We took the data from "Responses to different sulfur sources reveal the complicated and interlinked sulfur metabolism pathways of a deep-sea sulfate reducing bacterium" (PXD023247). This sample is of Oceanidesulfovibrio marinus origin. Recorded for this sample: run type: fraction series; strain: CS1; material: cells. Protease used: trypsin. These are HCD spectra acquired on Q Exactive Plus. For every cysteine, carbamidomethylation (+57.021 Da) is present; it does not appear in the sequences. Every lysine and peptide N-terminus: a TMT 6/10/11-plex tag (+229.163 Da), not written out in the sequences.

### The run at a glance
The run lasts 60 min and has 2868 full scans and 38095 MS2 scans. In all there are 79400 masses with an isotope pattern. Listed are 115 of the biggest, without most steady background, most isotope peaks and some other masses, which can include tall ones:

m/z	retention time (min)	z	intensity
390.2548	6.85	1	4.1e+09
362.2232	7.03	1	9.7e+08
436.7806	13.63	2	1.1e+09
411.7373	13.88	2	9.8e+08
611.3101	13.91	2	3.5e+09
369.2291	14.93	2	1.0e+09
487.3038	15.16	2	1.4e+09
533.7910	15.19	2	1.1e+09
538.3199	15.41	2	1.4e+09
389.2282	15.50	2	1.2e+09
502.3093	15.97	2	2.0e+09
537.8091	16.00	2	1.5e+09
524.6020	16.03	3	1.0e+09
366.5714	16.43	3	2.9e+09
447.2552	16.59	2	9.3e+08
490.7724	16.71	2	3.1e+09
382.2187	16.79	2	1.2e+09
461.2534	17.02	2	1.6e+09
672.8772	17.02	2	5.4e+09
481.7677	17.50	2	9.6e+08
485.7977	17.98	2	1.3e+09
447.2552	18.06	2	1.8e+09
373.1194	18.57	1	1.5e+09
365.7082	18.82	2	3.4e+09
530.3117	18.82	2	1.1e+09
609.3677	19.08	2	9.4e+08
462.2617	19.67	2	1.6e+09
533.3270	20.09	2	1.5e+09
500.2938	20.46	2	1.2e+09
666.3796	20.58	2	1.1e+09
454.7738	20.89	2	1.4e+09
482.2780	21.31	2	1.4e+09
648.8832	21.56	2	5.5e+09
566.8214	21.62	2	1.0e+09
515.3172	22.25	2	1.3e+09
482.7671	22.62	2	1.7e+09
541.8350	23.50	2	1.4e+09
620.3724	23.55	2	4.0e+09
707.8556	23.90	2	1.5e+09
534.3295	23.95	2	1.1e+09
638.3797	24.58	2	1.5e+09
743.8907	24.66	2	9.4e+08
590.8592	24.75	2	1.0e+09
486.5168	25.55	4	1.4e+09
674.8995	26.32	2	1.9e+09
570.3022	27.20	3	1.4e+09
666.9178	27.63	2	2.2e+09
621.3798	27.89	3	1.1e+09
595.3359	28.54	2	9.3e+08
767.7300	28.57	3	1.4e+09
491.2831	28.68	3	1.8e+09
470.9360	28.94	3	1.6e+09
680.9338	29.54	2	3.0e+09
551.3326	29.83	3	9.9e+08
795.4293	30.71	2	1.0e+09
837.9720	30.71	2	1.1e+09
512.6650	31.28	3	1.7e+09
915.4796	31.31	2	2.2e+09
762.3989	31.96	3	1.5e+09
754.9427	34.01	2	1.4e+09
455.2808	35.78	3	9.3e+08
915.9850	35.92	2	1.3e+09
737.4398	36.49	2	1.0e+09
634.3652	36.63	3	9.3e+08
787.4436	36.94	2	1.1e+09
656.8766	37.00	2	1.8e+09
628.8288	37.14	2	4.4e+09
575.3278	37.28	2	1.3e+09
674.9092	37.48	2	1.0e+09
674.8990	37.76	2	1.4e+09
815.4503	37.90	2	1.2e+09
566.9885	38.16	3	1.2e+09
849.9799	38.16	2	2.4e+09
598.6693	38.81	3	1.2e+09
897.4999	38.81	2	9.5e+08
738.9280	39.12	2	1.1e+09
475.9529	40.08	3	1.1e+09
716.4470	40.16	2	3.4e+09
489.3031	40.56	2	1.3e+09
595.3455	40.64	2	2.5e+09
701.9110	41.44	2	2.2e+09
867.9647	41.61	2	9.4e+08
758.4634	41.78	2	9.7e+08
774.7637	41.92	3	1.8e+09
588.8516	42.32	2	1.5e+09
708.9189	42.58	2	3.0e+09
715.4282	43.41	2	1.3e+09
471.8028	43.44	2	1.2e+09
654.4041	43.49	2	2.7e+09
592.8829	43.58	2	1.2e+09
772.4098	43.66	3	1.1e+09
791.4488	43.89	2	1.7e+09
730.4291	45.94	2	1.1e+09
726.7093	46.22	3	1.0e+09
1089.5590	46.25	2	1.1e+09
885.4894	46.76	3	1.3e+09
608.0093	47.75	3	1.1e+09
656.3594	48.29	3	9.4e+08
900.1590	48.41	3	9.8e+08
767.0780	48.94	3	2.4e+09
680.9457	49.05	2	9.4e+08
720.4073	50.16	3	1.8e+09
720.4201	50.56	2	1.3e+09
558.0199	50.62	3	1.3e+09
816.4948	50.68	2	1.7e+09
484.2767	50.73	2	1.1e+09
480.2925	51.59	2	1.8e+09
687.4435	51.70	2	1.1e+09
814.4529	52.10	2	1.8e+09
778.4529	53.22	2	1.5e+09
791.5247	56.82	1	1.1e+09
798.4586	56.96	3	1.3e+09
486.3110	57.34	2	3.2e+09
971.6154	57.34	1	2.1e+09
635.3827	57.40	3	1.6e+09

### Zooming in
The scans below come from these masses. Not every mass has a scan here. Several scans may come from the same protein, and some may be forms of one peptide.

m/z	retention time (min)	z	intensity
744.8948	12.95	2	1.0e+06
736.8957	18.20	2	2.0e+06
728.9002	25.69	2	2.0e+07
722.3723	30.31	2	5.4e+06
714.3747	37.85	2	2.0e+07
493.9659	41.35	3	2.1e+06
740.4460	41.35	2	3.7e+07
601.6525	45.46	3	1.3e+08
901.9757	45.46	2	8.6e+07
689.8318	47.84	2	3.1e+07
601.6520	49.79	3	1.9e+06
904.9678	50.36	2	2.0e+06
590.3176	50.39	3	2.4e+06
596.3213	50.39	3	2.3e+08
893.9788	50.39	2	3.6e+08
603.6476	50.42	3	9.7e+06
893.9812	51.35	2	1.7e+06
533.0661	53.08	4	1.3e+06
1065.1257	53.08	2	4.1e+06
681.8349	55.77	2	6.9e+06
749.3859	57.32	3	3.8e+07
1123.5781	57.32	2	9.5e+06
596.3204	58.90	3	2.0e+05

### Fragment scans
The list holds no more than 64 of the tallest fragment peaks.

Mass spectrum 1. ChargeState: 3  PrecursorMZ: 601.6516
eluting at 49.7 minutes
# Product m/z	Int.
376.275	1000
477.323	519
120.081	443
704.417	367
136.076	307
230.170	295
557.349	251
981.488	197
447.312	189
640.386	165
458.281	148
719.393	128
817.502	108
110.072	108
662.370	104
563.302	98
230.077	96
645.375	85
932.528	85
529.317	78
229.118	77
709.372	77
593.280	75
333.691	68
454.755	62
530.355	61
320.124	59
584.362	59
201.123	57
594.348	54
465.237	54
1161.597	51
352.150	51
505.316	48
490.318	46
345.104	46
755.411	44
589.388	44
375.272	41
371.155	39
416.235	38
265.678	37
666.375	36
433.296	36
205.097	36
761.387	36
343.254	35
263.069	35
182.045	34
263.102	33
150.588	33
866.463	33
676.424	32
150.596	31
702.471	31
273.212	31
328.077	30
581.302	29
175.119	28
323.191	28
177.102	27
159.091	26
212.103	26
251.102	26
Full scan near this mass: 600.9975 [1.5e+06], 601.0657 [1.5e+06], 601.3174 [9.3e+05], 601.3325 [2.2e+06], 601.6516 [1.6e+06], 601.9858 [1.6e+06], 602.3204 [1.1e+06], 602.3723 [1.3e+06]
Marked peaks: 376.275 is y1 +K; 447.312 is y2 +A; 594.348 is y3 +M[+15.9949]; 709.372 is y4 +D; 416.235 is b2 +GE; 563.302 is b3 +F; 662.370 is b4 +V; 719.393 is b5 +G; 866.463 is b6 +F; 981.488 is b7 +D; 645.375 is y4-CH4SO; 320.124 is GFD internal; 120.081 is immonium F; 230.170 is cleaved tag
Best candidate: GEFVGFDIDM[+15.9949]AK
How sure: 99%

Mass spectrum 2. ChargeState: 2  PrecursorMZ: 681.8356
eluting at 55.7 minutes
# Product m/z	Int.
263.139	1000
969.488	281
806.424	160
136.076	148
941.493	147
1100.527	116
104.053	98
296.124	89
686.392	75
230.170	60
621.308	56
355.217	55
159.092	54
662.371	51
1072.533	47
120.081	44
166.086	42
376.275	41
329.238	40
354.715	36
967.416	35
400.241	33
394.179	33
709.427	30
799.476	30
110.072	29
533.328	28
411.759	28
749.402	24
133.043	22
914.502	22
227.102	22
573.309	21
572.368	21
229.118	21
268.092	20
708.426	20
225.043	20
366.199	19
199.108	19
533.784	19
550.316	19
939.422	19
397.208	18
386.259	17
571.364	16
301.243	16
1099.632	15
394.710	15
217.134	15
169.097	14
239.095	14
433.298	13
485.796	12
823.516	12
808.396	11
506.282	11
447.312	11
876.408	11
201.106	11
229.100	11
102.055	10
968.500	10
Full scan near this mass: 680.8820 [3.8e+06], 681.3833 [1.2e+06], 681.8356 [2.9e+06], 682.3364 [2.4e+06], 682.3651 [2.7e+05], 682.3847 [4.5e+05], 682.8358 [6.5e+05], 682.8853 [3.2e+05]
Marked peaks: 166.086 is y1 +F; 263.139 is y2 +P; 394.179 is y3 +M; 329.238 is b1 +V; 386.259 is b2 +G; 533.328 is b3 +F; 662.371 is b4 +E; 749.402 is b5 +S; 806.424 is b6 +G; 969.488 is b7 +Y; 1100.527 is b8 +M; 301.243 is a1; 941.493 is a7; 1072.533 is a8; 201.106 is MP-CO internal; 229.100 is MP internal; 102.055 is immonium E; 104.053 is immonium M; 120.081 is immonium F; 136.076 is immonium Y; 230.170 is cleaved tag
Best candidate: VGFESGYMPF
How sure: 99%

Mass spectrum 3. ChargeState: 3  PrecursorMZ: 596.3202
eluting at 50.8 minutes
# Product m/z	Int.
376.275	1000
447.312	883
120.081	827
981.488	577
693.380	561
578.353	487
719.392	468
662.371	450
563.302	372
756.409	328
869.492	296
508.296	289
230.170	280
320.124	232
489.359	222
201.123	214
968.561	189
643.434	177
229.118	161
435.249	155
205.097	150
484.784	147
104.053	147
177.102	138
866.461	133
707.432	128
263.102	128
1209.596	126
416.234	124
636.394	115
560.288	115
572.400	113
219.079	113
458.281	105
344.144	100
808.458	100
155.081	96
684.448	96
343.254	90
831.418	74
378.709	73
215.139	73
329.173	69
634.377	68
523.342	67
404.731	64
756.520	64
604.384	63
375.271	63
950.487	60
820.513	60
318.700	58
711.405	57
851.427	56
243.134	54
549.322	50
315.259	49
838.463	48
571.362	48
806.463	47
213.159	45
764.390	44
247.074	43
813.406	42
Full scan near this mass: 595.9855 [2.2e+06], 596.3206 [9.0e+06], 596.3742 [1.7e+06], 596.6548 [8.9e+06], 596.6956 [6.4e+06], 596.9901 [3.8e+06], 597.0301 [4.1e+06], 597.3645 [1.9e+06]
Relative to scan 1, this peptide measures about 15.99 Da lighter. Shared peaks include scan 1's b2, b3, b4, b5, b6, b7, y1 and y2. Moved by the same mass: scan 1's y3 to 578.353, y4 to 693.380.
Marked peaks: 376.275 is y1 +K; 447.312 is y2 +A; 578.353 is y3 +M; 693.380 is y4 +D; 806.463 is y5 +I; 416.234 is b2 +GE; 563.302 is b3 +F; 662.371 is b4 +V; 719.392 is b5 +G; 866.461 is b6 +F; 981.488 is b7 +D; 1209.596 is b9 +ID; 634.377 is a4; 838.463 is a6; 177.102 is GF-CO internal; 201.123 is DI-CO internal; 205.097 is GF internal; 219.079 is DM-CO internal; 229.118 is DI internal; 247.074 is DM internal; 263.102 is FD internal; 320.124 is GFD internal; 344.144 is DID internal; 104.053 is immonium M; 120.081 is immonium F; 230.170 is cleaved tag
Best candidate: GEFVGFDIDMAK
How sure: 99%

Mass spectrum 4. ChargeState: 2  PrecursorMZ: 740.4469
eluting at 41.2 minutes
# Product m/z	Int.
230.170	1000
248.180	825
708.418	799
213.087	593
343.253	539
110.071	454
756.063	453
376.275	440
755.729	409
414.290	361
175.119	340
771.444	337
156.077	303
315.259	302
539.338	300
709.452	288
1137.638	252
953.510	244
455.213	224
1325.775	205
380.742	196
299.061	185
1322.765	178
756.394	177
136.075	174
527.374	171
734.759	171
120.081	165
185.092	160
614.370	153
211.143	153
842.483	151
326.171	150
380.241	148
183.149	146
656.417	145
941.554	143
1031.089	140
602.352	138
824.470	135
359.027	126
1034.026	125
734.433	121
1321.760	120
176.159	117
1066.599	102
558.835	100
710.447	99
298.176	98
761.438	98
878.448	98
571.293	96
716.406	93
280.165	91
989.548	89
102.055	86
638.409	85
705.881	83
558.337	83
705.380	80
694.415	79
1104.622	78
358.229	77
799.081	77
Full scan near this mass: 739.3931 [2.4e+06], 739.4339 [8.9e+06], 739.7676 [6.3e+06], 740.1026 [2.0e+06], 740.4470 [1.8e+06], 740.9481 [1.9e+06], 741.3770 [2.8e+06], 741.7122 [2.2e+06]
Marked peaks: 376.275 is y1 +K; 539.338 is y2 +Y; 638.409 is y3 +V; 709.452 is y4 +A; 824.470 is y5 +D; 953.510 is y6 +E; 1066.599 is y7 +L; 1137.638 is y8 +A; 343.253 is b1 +I; 414.290 is b2 +A; 527.374 is b3 +L; 656.417 is b4 +E; 771.444 is b5 +D; 842.483 is b6 +A; 941.554 is b7 +V; 1104.622 is b8 +Y; 315.259 is a1; 102.055 is immonium E; 136.075 is immonium Y; 230.170 is cleaved tag
Best candidate: IALEDAVYK
How sure: 99%

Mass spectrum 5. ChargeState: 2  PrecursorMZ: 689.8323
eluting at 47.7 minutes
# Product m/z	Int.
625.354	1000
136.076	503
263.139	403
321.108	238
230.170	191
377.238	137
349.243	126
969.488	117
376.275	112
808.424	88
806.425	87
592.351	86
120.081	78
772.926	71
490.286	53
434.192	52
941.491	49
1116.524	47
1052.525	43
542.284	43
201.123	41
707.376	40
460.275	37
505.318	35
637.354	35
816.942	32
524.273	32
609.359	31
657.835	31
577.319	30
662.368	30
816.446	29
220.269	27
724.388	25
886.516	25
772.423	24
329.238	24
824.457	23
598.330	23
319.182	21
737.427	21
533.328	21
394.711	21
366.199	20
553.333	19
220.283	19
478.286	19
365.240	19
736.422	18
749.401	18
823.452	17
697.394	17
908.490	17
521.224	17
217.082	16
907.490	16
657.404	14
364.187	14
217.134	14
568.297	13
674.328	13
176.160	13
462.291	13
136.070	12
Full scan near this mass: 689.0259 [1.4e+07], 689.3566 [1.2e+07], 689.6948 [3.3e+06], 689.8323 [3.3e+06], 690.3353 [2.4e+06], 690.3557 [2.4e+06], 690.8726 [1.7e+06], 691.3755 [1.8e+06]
Relative to scan 2, the neutral mass is about 15.99 Da heavier. The peaks in common include scan 2's b1, b3, b4, b5, b6, b7 and y2. Moved by the same mass: scan 2's b8 to 1116.524.
Marked peaks: 263.139 is y2 +PF; 329.238 is b1 +V; 533.328 is b3 +GF; 662.368 is b4 +E; 749.401 is b5 +S; 806.425 is b6 +G; 969.488 is b7 +Y; 1116.524 is b8 +M[+15.9949]; 1052.525 is b8-CH4SO; 941.491 is a7; 657.835 is precursor-CH4SO++; 120.081 is immonium F; 136.076 is immonium Y; 230.170 is cleaved tag
Best candidate: VGFESGYM[+15.9949]PF
How sure: 99%

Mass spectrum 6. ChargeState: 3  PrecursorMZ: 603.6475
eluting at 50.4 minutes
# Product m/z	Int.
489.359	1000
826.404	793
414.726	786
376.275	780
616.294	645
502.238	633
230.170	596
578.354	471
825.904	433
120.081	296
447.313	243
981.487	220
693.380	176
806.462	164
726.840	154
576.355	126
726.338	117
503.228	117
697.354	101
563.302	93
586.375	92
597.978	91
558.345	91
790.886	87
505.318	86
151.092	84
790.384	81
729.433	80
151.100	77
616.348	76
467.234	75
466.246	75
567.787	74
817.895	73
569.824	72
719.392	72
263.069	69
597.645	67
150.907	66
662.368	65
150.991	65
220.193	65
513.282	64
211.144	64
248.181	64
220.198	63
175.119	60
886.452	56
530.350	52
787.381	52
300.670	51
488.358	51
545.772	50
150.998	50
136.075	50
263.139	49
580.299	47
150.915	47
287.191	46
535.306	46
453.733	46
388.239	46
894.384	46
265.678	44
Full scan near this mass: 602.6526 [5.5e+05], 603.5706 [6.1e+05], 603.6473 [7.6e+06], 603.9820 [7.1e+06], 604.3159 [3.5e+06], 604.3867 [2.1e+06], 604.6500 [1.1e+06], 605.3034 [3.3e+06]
Relative to scan 3, the neutral mass is about 21.98 Da heavier. Shared peaks include scan 3's b3, b4, b5, y1, y2, y3, y4 and y5.
Marked peaks: 376.275 is y1 +K; 447.313 is y2 +A; 578.354 is y3 +M; 693.380 is y4 +D; 806.462 is y5 +I; 545.772 is y7++ +FD[+21.9819]; 697.354 is y10++ +FVG; 287.191 is b1 +G; 563.302 is b3 +EF; 662.368 is b4 +V; 719.392 is b5 +G; 388.239 is a2; 535.306 is a3; 597.645 is precursor-H2O+++; 120.081 is immonium F; 230.170 is cleaved tag; 597.978 is precursor-H2O+++ isotope
Best candidate: GEFVGFDIDMAK with a sodium ion in place of a proton (+21.982 Da) (unlocalised)
How sure: 90%

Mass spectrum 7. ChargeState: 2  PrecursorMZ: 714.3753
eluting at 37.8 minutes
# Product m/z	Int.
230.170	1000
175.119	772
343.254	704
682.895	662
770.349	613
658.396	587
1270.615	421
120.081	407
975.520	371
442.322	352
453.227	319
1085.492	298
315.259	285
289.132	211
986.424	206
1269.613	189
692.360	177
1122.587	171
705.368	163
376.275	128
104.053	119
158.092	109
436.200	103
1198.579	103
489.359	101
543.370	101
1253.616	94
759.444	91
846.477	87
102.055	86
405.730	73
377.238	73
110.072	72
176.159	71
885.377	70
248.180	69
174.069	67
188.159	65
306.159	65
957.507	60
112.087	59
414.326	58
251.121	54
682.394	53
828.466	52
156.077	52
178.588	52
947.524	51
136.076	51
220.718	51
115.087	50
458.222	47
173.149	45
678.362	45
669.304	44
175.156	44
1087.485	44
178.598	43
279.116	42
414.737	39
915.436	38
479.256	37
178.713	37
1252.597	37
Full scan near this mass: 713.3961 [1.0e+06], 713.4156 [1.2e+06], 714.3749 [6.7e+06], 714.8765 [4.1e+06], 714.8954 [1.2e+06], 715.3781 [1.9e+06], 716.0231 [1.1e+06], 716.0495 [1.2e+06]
Marked peaks: 175.119 is y1 +R; 306.159 is y2 +M; 453.227 is y3 +F; 669.304 is y5 +SE; 770.349 is y6 +T; 885.377 is y7 +D; 986.424 is y8 +T; 1085.492 is y9 +V; 343.254 is b1 +L; 442.322 is b2 +V; 543.370 is b3 +T; 658.396 is b4 +D; 759.444 is b5 +T; 846.477 is b6 +S; 975.520 is b7 +E; 1122.587 is b8 +F; 1253.616 is b9 +M; 158.092 is y1-NH3; 289.132 is y2-NH3; 436.200 is y3-NH3; 828.466 is b6-H2O; 957.507 is b7-H2O; 315.259 is a1; 414.326 is a2; 947.524 is a7; 705.368 is precursor-H2O++; 251.121 is FM-CO internal; 279.116 is FM internal; 102.055 is immonium E; 104.053 is immonium M; 112.087 is immonium R-NH3; 120.081 is immonium F; 230.170 is cleaved tag
Best candidate: LVTDTSEFMR
How sure: 99%

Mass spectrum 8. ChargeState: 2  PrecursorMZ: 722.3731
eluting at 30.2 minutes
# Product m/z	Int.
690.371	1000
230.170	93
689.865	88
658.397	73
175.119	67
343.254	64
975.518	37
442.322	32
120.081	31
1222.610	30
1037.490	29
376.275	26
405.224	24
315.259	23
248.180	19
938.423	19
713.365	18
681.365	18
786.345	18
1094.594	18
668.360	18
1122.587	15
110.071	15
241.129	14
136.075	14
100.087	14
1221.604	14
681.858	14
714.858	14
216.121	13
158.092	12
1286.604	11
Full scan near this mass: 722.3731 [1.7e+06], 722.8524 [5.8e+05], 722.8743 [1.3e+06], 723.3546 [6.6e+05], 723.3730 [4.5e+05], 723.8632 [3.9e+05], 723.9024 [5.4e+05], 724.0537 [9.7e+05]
Compared with scan 7, this peptide measures about 16.00 Da heavier. Shared peaks include that scan's b1, b2, b4, b7, b8 and y1. Shifted by that mass: that scan's y6 to 786.345.
Marked peaks: 175.119 is y1 +R; 786.345 is y6; 343.254 is b1 +L; 442.322 is b2 +V; 658.397 is b4 +TD; 975.518 is b7 +TSE; 1122.587 is b8 +F; 158.092 is y1-NH3; 405.224 is y3-CH4SO; 938.423 is y8-CH4SO; 1037.490 is y9-CH4SO; 315.259 is a1; 1094.594 is a8; 690.371 is precursor-CH4SO++; 713.365 is precursor-H2O++; 120.081 is immonium F; 230.170 is cleaved tag
Best candidate: LVTDTSEFM[+15.9949]R
How sure: 99%

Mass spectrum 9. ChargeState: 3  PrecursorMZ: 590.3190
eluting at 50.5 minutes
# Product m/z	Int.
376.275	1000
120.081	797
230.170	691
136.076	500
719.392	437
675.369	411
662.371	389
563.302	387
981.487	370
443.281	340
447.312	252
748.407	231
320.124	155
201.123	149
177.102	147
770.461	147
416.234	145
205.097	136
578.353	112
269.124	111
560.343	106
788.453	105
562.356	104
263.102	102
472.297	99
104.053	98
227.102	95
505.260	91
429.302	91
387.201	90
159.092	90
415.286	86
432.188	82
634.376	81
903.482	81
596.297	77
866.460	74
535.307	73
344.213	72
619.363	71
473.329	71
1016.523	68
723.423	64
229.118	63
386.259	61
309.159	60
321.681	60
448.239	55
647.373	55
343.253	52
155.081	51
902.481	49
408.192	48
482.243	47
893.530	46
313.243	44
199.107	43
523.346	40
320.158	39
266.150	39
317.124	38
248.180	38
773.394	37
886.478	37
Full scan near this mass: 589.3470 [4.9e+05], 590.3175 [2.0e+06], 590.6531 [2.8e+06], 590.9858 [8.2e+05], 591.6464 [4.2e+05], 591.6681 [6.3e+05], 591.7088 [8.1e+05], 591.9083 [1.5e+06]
Against scan 3, this peptide measures about 18.00 Da lighter. Recurring here: scan 3's b3, b4, b5, b6, b7, y1, y2 and y3. Shifted by that mass: that scan's y4 to 675.369, y5 to 788.453.
Marked peaks: 376.275 is y1 +K; 447.312 is y2 +A; 578.353 is y3 +M; 675.369 is y4 +D[-18.0106]; 788.453 is y5 +I; 903.482 is y6 +D; 416.234 is b2 +GE; 563.302 is b3 +F; 662.371 is b4 +V; 719.392 is b5 +G; 866.460 is b6 +F; 981.487 is b7 +D; 429.302 is y2-H2O; 560.343 is y3-H2O; 535.307 is a3; 634.376 is a4; 177.102 is GF-CO internal; 201.123 is DI-CO internal; 205.097 is GF internal; 229.118 is DI internal; 263.102 is FD internal; 320.124 is GFD internal; 104.053 is immonium M; 120.081 is immonium F; 230.170 is cleaved tag
Best candidate: GEFVGFDID[-18.0106]MAK
How sure: 90%

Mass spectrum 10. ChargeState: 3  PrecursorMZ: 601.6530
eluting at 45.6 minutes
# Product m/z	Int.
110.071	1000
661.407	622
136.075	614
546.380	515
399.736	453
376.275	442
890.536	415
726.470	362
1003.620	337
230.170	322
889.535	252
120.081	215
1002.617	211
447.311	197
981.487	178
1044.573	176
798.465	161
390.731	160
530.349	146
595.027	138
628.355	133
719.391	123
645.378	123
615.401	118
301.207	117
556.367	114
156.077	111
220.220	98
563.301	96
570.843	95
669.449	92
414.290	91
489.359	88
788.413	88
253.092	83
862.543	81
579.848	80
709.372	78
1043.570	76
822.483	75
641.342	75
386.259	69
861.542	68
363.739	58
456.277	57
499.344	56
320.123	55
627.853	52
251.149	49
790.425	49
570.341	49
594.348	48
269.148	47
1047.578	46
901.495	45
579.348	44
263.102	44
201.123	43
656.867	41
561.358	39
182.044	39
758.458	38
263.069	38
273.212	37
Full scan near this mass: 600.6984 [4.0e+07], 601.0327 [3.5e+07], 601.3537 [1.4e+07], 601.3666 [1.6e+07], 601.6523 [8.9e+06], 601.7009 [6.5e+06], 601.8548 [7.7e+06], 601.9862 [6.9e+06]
Same precursor as scan 1, but 4 min earlier. Recurring here: that scan's b3, b5, b7, y1, y2, y3 and y4.
Marked peaks: 376.275 is y1 +K; 447.311 is y2 +A; 594.348 is y3 +M[+15.9949]; 709.372 is y4 +D; 563.301 is b3 +GEF; 719.391 is b5 +VG; 981.487 is b7 +FD; 530.349 is y3-CH4SO; 645.378 is y4-CH4SO; 758.458 is y5-CH4SO; 120.081 is immonium F; 230.170 is cleaved tag
Best candidate: GEFVGFDIDM[+15.9949]AK
How sure: 90%

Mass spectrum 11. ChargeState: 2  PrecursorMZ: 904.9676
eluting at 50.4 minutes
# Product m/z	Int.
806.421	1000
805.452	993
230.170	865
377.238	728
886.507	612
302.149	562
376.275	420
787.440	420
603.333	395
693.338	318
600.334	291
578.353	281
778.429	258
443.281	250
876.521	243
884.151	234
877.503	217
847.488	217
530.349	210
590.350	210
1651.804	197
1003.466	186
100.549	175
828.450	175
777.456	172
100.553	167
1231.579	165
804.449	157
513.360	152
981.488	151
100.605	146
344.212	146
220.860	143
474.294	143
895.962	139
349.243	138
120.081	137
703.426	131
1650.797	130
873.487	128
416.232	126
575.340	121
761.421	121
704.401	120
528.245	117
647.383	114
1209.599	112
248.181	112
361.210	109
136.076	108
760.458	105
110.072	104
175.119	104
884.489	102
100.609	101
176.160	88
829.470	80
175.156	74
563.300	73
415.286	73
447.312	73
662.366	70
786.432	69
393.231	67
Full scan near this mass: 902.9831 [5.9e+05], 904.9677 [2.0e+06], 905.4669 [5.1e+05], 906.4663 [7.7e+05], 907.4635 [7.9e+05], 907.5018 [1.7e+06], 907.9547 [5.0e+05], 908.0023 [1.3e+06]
Marked peaks: 376.275 is y1 +K; 447.312 is y2 +A; 578.353 is y3 +M; 828.450 is y5 +ID[+21.9819]; 416.232 is b2 +GE; 563.300 is b3 +F; 662.366 is b4 +V; 981.488 is b7 +GFD; 1231.579 is b9 +ID[+21.9819]; 895.962 is precursor-H2O++; 120.081 is immonium F; 230.170 is cleaved tag
Best candidate: GEFVGFDIDMAK plus a sodium ion in place of a proton (+21.982 Da), site not determined
How sure: 40%

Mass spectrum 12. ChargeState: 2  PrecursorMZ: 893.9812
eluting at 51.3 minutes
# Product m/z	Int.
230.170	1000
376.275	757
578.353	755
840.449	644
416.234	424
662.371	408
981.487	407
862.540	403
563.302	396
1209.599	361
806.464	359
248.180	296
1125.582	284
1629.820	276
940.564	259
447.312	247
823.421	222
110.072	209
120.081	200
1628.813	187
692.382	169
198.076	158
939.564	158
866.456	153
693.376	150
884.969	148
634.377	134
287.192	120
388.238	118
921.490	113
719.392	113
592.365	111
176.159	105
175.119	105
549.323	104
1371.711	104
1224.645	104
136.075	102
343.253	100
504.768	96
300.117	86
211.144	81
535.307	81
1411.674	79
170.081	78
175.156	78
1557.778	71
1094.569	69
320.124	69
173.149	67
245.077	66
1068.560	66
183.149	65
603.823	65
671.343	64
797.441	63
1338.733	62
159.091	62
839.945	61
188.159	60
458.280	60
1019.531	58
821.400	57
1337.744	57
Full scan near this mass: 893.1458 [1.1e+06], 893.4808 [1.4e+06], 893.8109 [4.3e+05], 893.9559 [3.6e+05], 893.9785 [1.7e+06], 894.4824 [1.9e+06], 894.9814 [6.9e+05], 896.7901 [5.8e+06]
The same neutral mass as scan 3, in a different charge state. Shared peaks include scan 3's b6, b7, b9, y1, y2, y3, y4 and y5.
Marked peaks: 376.275 is y1 +K; 447.312 is y2 +A; 578.353 is y3 +M; 693.376 is y4 +D; 806.464 is y5 +I; 921.490 is y6 +D; 1068.560 is y7 +F; 1125.582 is y8 +G; 1224.645 is y9 +V; 1371.711 is y10 +F; 287.192 is b1 +G; 416.234 is b2 +E; 563.302 is b3 +F; 662.371 is b4 +V; 719.392 is b5 +G; 866.456 is b6 +F; 981.487 is b7 +D; 1094.569 is b8 +I; 1209.599 is b9 +D; 1411.674 is b11 +MA; 603.823 is y9-H2O++; 388.238 is a2; 535.307 is a3; 634.377 is a4; 884.969 is precursor-H2O++; 320.124 is GFD internal; 120.081 is immonium F; 230.170 is cleaved tag
Best candidate: GEFVGFDIDMAK
How sure: 99%

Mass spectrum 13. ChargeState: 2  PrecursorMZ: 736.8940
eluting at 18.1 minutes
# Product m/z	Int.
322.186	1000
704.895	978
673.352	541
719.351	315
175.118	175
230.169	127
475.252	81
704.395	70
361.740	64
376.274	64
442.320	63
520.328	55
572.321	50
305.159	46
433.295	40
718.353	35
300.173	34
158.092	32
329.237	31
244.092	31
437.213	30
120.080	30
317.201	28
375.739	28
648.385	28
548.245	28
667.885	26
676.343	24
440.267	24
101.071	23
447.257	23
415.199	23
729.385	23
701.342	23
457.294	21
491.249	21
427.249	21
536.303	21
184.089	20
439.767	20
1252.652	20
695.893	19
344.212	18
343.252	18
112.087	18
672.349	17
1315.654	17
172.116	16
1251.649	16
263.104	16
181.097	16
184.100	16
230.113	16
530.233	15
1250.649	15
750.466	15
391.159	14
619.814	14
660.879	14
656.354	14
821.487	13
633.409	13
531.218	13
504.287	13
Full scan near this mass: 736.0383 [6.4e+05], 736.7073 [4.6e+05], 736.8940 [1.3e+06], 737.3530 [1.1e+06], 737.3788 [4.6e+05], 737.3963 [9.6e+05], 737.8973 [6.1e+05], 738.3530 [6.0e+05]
Marked peaks: 376.274 is y1 +K; 633.409 is y4 +ASV; 821.487 is y6 +ST; 317.201 is b1 +S; 704.895 is precursor-CH4SO++; 230.169 is cleaved tag
Best candidate: SGMM[+15.9949]STASVK
How sure: 50%
Close rivals: SGM[+15.9949]MSTASVK, probability 40%
These differ only in where the modification sits.

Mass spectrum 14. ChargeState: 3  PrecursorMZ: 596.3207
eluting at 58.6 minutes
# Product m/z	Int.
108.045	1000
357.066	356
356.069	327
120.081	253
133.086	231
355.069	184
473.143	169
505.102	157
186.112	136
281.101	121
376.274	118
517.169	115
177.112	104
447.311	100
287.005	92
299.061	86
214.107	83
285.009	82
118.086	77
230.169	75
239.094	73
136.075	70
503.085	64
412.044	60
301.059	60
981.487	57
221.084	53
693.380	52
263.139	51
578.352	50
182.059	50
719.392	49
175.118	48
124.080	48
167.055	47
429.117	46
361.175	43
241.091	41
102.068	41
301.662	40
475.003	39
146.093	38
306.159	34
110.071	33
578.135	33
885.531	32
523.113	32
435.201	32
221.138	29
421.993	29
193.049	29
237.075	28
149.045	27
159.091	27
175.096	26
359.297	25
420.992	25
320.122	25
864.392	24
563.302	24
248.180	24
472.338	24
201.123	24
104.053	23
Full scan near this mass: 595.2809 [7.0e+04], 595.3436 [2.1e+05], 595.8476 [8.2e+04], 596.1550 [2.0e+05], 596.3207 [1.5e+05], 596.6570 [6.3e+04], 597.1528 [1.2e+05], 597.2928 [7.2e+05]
Same precursor as scan 3, but 8 min later. Shared peaks include scan 3's b3, b5, b7, y1, y2, y3 and y4.
Marked peaks: 376.274 is y1 +K; 447.311 is y2 +A; 578.352 is y3 +M; 693.380 is y4 +D; 563.302 is b3 +GEF; 719.392 is b5 +VG; 981.487 is b7 +FD; 104.053 is immonium M; 120.081 is immonium F; 230.169 is cleaved tag
Best candidate: GEFVGFDIDMAK
How sure: 90%

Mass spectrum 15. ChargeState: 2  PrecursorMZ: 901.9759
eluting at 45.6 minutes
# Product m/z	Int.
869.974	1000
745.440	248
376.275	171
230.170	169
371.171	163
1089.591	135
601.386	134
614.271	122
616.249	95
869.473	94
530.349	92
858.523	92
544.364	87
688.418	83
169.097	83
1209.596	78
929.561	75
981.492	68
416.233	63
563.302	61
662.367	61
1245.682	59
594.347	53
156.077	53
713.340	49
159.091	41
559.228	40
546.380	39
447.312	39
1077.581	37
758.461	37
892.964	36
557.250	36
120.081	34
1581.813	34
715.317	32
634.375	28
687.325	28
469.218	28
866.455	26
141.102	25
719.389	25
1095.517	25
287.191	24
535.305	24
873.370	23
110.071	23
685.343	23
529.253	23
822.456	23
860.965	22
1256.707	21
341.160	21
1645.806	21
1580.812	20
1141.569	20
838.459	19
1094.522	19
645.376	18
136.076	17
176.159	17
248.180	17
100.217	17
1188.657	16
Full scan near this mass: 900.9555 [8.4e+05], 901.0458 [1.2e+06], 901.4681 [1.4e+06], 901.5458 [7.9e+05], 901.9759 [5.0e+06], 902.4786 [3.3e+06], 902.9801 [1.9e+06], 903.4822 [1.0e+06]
The same neutral mass as scan 10, in a different charge state and at about the same time. Recurring here: scan 10's b3, b5, b7, y1, y2 and y3.
Marked peaks: 376.275 is y1 +K; 447.312 is y2 +A; 594.347 is y3 +M[+15.9949]; 822.456 is y5 +ID; 1141.569 is y8 +GFD; 287.191 is b1 +G; 416.233 is b2 +E; 563.302 is b3 +F; 662.367 is b4 +V; 719.389 is b5 +G; 866.455 is b6 +F; 981.492 is b7 +D; 1209.596 is b9 +ID; 530.349 is y3-CH4SO; 645.376 is y4-CH4SO; 758.461 is y5-CH4SO; 1077.581 is y8-CH4SO; 535.305 is a3; 634.375 is a4; 838.459 is a6; 869.974 is precursor-CH4SO++; 892.964 is precursor-H2O++; 120.081 is immonium F; 230.170 is cleaved tag
Best candidate: GEFVGFDIDM[+15.9949]AK
How sure: 99%

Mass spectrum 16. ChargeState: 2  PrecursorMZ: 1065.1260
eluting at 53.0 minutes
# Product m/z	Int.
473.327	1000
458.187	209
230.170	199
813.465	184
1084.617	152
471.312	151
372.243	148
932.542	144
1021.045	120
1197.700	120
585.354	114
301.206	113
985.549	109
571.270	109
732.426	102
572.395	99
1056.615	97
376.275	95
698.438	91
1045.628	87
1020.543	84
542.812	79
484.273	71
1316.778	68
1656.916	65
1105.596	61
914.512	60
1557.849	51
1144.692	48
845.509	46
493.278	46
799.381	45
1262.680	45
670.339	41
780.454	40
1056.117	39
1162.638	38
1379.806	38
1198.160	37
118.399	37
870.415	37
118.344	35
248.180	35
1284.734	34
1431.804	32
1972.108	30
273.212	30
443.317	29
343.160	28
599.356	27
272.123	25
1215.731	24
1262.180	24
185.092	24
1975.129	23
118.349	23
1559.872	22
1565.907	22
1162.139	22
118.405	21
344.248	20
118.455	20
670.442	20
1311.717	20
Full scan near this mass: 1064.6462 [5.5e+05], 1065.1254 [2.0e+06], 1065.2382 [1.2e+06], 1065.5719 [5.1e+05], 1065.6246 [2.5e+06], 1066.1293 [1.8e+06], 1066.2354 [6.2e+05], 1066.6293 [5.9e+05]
Marked peaks: 376.275 is y1 +K; 473.327 is y2 +P; 572.395 is y3 +V; 732.426 is y4 +C; 845.509 is y5 +L; 932.542 is y6 +S; 1045.628 is y7 +I; 1144.692 is y8 +V; 1215.731 is y9 +A; 1316.778 is y10 +T; 1431.804 is y11 +D; 301.206 is b1 +A; 372.243 is b2 +A; 471.312 is b3 +V; 585.354 is b4 +N; 698.438 is b5 +L; 813.465 is b6 +D; 914.512 is b7 +T; 985.549 is b8 +A; 1084.617 is b9 +V; 1197.700 is b10 +I; 1284.734 is b11 +S; 1557.849 is b13 +LC; 1656.916 is b14 +V; 1379.806 is b12-H2O; 273.212 is a1; 344.248 is a2; 443.317 is a3; 670.442 is a5; 1056.117 is precursor-H2O++; 1056.615 is precursor-NH3++; 343.160 is NLD internal; 230.170 is cleaved tag
Best candidate: AAVNLDTAVISLCVPK
How sure: 99%

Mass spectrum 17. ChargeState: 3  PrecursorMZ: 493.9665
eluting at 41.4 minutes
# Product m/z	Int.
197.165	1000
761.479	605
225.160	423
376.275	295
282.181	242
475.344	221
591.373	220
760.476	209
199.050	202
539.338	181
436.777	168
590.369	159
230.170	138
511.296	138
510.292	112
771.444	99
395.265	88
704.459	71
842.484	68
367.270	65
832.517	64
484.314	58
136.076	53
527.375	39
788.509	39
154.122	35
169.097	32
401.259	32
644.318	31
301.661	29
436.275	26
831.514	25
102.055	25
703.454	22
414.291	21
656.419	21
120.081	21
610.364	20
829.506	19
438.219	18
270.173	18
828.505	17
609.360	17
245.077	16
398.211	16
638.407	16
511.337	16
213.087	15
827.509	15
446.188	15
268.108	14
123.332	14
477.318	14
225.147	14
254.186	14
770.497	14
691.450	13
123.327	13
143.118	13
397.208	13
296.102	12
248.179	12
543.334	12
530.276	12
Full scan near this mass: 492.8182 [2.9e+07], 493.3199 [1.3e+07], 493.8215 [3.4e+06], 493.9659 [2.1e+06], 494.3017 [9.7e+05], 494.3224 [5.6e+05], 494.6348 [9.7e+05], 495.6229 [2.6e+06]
Same neutral mass as scan 4, in a different charge state and at about the same time. Shared peaks include that scan's b2, b3, b4, b5, b6, y1, y2 and y3.
Marked peaks: 376.275 is y1 +K; 539.338 is y2 +Y; 270.173 is y2++; 638.407 is y3 +V; 414.291 is b2 +IA; 527.375 is b3 +L; 656.419 is b4 +E; 771.444 is b5 +D; 842.484 is b6 +A; 102.055 is immonium E; 136.076 is immonium Y; 230.170 is cleaved tag
Best candidate: IALEDAVYK
How sure: 90%

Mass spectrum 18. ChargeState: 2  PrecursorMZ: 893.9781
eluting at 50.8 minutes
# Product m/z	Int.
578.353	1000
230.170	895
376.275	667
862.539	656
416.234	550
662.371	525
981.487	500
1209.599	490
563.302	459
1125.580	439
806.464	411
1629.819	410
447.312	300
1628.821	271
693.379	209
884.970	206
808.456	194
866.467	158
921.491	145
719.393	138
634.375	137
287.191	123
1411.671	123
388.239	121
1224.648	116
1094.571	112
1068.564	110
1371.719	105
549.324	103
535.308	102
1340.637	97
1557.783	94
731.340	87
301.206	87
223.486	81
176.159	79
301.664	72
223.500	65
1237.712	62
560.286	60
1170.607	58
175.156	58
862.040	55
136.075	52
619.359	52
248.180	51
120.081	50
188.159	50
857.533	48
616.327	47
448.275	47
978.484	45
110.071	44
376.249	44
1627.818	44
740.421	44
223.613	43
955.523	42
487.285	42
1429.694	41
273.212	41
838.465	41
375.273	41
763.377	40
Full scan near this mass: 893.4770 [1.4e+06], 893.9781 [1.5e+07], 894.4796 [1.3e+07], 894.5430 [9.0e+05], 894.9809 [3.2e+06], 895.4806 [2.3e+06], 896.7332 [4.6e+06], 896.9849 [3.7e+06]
The same neutral mass as scan 14, at another charge, but 8 min earlier. Shared peaks include scan 14's b3, b5, b7, y1, y2, y3 and y4.
Marked peaks: 376.275 is y1 +K; 447.312 is y2 +A; 578.353 is y3 +M; 693.379 is y4 +D; 806.464 is y5 +I; 921.491 is y6 +D; 1068.564 is y7 +F; 1125.580 is y8 +G; 1224.648 is y9 +V; 1371.719 is y10 +F; 287.191 is b1 +G; 416.234 is b2 +E; 563.302 is b3 +F; 662.371 is b4 +V; 719.393 is b5 +G; 866.467 is b6 +F; 981.487 is b7 +D; 1094.571 is b8 +I; 1209.599 is b9 +D; 1340.637 is b10 +M; 1411.671 is b11 +A; 388.239 is a2; 535.308 is a3; 634.375 is a4; 838.465 is a6; 884.970 is precursor-H2O++; 120.081 is immonium F; 230.170 is cleaved tag
Best candidate: GEFVGFDIDMAK
How sure: 99%

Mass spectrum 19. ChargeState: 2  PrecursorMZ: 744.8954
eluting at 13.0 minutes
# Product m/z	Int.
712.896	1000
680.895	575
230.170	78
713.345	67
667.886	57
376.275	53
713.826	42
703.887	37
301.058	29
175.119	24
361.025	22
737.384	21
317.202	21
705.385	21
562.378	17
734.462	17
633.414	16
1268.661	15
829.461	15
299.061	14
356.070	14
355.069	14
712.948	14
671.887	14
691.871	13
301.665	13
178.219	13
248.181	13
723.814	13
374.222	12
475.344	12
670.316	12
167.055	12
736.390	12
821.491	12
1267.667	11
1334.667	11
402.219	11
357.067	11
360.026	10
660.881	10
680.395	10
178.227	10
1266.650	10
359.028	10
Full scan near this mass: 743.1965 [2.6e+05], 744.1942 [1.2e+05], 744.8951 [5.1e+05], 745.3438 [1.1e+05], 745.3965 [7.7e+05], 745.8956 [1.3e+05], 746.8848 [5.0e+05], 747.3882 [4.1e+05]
Marked peaks: 376.275 is y1 +K; 475.344 is y2 +V; 562.378 is y3 +S; 633.414 is y4 +A; 734.462 is y5 +T; 821.491 is y6 +S; 317.202 is b1 +S; 374.222 is b2 +G; 712.896 is precursor-CH4SO++; 230.170 is cleaved tag
Best candidate: SGM[+15.9949]M[+15.9949]STASVK
How sure: 90%

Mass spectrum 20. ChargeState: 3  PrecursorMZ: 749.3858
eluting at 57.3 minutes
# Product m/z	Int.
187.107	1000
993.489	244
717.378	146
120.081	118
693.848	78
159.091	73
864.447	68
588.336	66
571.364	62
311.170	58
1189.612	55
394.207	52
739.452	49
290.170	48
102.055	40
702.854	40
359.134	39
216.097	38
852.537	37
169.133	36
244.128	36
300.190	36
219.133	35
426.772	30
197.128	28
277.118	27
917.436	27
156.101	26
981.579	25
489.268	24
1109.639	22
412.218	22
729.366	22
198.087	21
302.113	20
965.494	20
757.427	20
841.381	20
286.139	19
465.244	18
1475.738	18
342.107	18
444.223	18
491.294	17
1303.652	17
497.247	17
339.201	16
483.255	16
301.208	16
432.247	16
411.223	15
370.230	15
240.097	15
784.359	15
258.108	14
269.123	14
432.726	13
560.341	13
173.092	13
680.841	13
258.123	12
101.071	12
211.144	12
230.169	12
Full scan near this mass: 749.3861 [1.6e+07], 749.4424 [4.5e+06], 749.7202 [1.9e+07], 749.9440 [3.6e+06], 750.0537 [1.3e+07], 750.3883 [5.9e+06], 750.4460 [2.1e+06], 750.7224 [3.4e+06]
Marked peaks: 187.107 is y2 +PA; 300.190 is y3 +I; 301.208 is b1 +A; 432.247 is b2 +M; 489.268 is b3 +G; 588.336 is b4 +V; 717.378 is b5 +E; 864.447 is b6 +F; 993.489 is b7 +E; 1189.612 is b9 +PV; 1303.652 is b10 +N; 1475.738 is b12 +TA; 560.341 is a4; 965.494 is a7; 169.133 is PV-CO internal; 173.092 is TA internal; 197.128 is PV internal; 198.087 is NT-H2O internal; 211.144 is IP internal; 216.097 is NT internal; 258.123 is AW internal; 277.118 is EF internal; 286.139 is GVE internal; 302.113 is WD internal; 311.170 is PVN internal; 359.134 is WDG internal; 412.218 is PVNT internal; 483.255 is PVNTA internal; 102.055 is immonium E; 120.081 is immonium F; 159.091 is immonium W; 230.169 is cleaved tag
Best candidate: AMGVEFEPVNTAWDGIIPA
How sure: 99%

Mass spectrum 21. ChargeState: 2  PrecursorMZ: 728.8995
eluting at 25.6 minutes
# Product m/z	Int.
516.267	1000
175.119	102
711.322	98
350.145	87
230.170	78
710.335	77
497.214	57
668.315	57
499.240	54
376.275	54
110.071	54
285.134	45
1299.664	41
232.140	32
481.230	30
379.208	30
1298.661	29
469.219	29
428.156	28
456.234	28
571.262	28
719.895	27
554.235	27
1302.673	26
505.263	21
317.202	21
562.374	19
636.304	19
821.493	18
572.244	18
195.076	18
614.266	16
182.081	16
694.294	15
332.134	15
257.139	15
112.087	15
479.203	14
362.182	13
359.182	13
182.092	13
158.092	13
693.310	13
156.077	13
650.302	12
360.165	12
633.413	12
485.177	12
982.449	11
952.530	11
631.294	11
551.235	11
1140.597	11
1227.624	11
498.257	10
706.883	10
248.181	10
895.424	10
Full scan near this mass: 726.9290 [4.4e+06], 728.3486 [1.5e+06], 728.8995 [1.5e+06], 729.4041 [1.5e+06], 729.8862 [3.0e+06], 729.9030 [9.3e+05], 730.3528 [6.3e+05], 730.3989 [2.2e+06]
Compared with scan 19, this peptide measures about 31.99 Da lighter. The peaks in common include scan 19's b1, y1, y3, y4 and y6.
Marked peaks: 376.275 is y1 +K; 562.374 is y3 +SV; 633.413 is y4 +A; 821.493 is y6 +ST; 952.530 is y7 +M; 1140.597 is y9 +GM; 317.202 is b1 +S; 505.263 is b3 +GM; 636.304 is b4 +M; 895.424 is b7 +STA; 982.449 is b8 +S; 719.895 is precursor-H2O++; 230.170 is cleaved tag
Best candidate: SGMMSTASVK
How sure: 90%

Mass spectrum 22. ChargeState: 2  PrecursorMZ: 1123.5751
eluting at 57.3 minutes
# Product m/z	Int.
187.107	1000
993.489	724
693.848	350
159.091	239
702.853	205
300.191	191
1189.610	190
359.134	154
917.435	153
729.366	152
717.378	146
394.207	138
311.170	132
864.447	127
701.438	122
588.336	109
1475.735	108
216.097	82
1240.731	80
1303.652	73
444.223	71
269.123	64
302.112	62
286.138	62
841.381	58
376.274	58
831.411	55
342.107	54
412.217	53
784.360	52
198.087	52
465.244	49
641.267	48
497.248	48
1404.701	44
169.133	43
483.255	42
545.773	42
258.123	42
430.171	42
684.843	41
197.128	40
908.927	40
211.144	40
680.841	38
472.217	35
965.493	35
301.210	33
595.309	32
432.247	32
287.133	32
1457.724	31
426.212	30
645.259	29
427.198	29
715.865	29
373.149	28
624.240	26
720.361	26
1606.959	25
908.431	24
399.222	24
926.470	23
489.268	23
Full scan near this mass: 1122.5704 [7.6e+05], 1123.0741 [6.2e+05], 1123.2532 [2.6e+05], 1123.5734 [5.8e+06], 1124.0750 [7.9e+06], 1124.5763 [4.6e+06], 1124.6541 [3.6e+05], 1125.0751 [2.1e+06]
The same neutral mass as scan 20, in a different charge state and at about the same time. Shared peaks include that scan's b5, b6, b7, b9, b10, b12, y2 and y3.
Marked peaks: 187.107 is y2 +PA; 300.191 is y3 +I; 301.210 is b1 +A; 432.247 is b2 +M; 489.268 is b3 +G; 588.336 is b4 +V; 717.378 is b5 +E; 864.447 is b6 +F; 993.489 is b7 +E; 1189.610 is b9 +PV; 1303.652 is b10 +N; 1404.701 is b11 +T; 1475.735 is b12 +A; 1457.724 is b12-H2O; 965.493 is a7; 169.133 is PV-CO internal; 197.128 is PV internal; 198.087 is NT-H2O internal; 211.144 is IP internal; 216.097 is NT internal; 258.123 is AW internal; 269.123 is NTA-H2O internal; 286.138 is GVE internal; 287.133 is NTA internal; 302.112 is WD internal; 311.170 is PVN internal; 359.134 is WDG internal; 373.149 is AWD internal; 399.222 is DGII internal; 412.217 is PVNT internal; 430.171 is AWDG internal; 472.217 is WDGI internal; 483.255 is PVNTA internal; 159.091 is immonium W
Best candidate: AMGVEFEPVNTAWDGIIPA
How sure: 99%

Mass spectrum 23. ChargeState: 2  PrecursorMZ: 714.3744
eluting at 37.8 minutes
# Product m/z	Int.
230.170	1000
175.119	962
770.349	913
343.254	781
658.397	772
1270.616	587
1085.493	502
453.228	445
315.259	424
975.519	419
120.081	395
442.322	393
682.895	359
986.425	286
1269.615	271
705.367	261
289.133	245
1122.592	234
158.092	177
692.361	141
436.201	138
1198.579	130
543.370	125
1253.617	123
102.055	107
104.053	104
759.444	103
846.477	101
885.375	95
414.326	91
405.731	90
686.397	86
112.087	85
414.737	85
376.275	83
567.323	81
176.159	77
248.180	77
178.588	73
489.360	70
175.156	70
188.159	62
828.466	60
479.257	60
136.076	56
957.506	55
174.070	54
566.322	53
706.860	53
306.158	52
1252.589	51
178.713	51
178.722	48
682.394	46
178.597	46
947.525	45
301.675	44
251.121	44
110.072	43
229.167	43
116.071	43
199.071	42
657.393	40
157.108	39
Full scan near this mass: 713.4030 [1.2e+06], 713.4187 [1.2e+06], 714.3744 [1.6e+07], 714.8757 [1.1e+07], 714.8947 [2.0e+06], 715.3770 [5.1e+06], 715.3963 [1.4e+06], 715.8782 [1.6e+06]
Same precursor as scan 7 and at about the same time. Recurring here: scan 7's b9, y1, y2, y3, y6, y7, y8 and y9.
Marked peaks: 175.119 is y1 +R; 306.158 is y2 +M; 453.228 is y3 +F; 770.349 is y6 +TSE; 885.375 is y7 +D; 986.425 is y8 +T; 1085.493 is y9 +V; 343.254 is b1 +L; 442.322 is b2 +V; 543.370 is b3 +T; 658.397 is b4 +D; 759.444 is b5 +T; 846.477 is b6 +S; 975.519 is b7 +E; 1122.592 is b8 +F; 1253.617 is b9 +M; 157.108 is y1-H2O; 158.092 is y1-NH3; 289.133 is y2-NH3; 436.201 is y3-NH3; 828.466 is b6-H2O; 957.506 is b7-H2O; 315.259 is a1; 414.326 is a2; 947.525 is a7; 705.367 is precursor-H2O++; 102.055 is immonium E; 104.053 is immonium M; 112.087 is immonium R-NH3; 120.081 is immonium F; 230.170 is cleaved tag
Best candidate: LVTDTSEFMR
How sure: 99%

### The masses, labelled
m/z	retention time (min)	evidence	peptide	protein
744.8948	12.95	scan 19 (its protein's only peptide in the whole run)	SGM[+15.9949]M[+15.9949]STASVK	Sodium:proton antiporter (A0A6P1ZI81) (rests on one peptide)
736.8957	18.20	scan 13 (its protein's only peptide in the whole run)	SGMM[+15.9949]STASVK (site uncertain)	Sodium:proton antiporter (A0A6P1ZI81) (rests on one peptide)
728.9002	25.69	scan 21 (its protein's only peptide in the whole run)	SGMMSTASVK	Sodium:proton antiporter (A0A6P1ZI81) (rests on one peptide)
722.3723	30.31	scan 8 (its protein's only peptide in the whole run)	LVTDTSEFM[+15.9949]R	Serine/threonine protein kinase (A0A6P1ZDN5) (rests on one peptide)
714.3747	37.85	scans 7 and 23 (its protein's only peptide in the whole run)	LVTDTSEFMR	Serine/threonine protein kinase (A0A6P1ZDN5) (rests on one peptide)
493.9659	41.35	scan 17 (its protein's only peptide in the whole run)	IALEDAVYK	AlgX/AlgJ SGNH hydrolase-like domain-containing protein (A0ABX6NM70) (rests on one peptide)
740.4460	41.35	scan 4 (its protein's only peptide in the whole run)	IALEDAVYK	AlgX/AlgJ SGNH hydrolase-like domain-containing protein (A0ABX6NM70) (rests on one peptide)
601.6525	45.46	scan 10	GEFVGFDIDM[+15.9949]AK	Amino acid ABC transporter substrate-binding protein (A0A6P1ZBH2)
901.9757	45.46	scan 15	GEFVGFDIDM[+15.9949]AK	Amino acid ABC transporter substrate-binding protein (A0A6P1ZBH2)
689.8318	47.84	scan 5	VGFESGYM[+15.9949]PF	Amino acid ABC transporter substrate-binding protein (A0A6P1ZBH2)
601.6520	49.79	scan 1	GEFVGFDIDM[+15.9949]AK	Amino acid ABC transporter substrate-binding protein (A0A6P1ZBH2)
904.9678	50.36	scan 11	GEFVGFDIDMAK with a sodium ion in place of a proton (+21.982 Da); the site is not settled (only a guess)	Amino acid ABC transporter substrate-binding protein (A0A6P1ZBH2), if the peptide is right
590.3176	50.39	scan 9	GEFVGFDID[-18.0106]MAK	Amino acid ABC transporter substrate-binding protein (A0A6P1ZBH2)
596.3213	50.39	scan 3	GEFVGFDIDMAK	Amino acid ABC transporter substrate-binding protein (A0A6P1ZBH2)
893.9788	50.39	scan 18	GEFVGFDIDMAK	Amino acid ABC transporter substrate-binding protein (A0A6P1ZBH2)
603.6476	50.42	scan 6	GEFVGFDIDMAK + a sodium ion in place of a proton (+21.982 Da) (site open)	Amino acid ABC transporter substrate-binding protein (A0A6P1ZBH2)
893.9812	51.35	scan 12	GEFVGFDIDMAK	Amino acid ABC transporter substrate-binding protein (A0A6P1ZBH2)
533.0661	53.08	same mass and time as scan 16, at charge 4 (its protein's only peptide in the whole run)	AAVNLDTAVISLCVPK	Glycine/betaine ABC transporter substrate-binding protein (A0ABX6NI35) (rests on one peptide)
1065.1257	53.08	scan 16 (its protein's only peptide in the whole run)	AAVNLDTAVISLCVPK	Glycine/betaine ABC transporter substrate-binding protein (A0ABX6NI35) (rests on one peptide)
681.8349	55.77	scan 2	VGFESGYMPF	Amino acid ABC transporter substrate-binding protein (A0A6P1ZBH2)
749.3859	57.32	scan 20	AMGVEFEPVNTAWDGIIPA	Amino acid ABC transporter substrate-binding protein (A0A6P1ZBH2)
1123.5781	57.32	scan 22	AMGVEFEPVNTAWDGIIPA	Amino acid ABC transporter substrate-binding protein (A0A6P1ZBH2)
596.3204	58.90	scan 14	GEFVGFDIDMAK	Amino acid ABC transporter substrate-binding protein (A0A6P1ZBH2)

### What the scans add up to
- Scans 1, 2, 3, 5, 6, 9, 10, 12, 14, 15, 18, 20 and 22: 3 peptides of Amino acid ABC transporter substrate-binding protein (DQK91_19230, A0A6P1ZBH2). These scans cover residues 42-51, 58-69 and 74-92 of its 272 residues. Scan 11 may belong here too.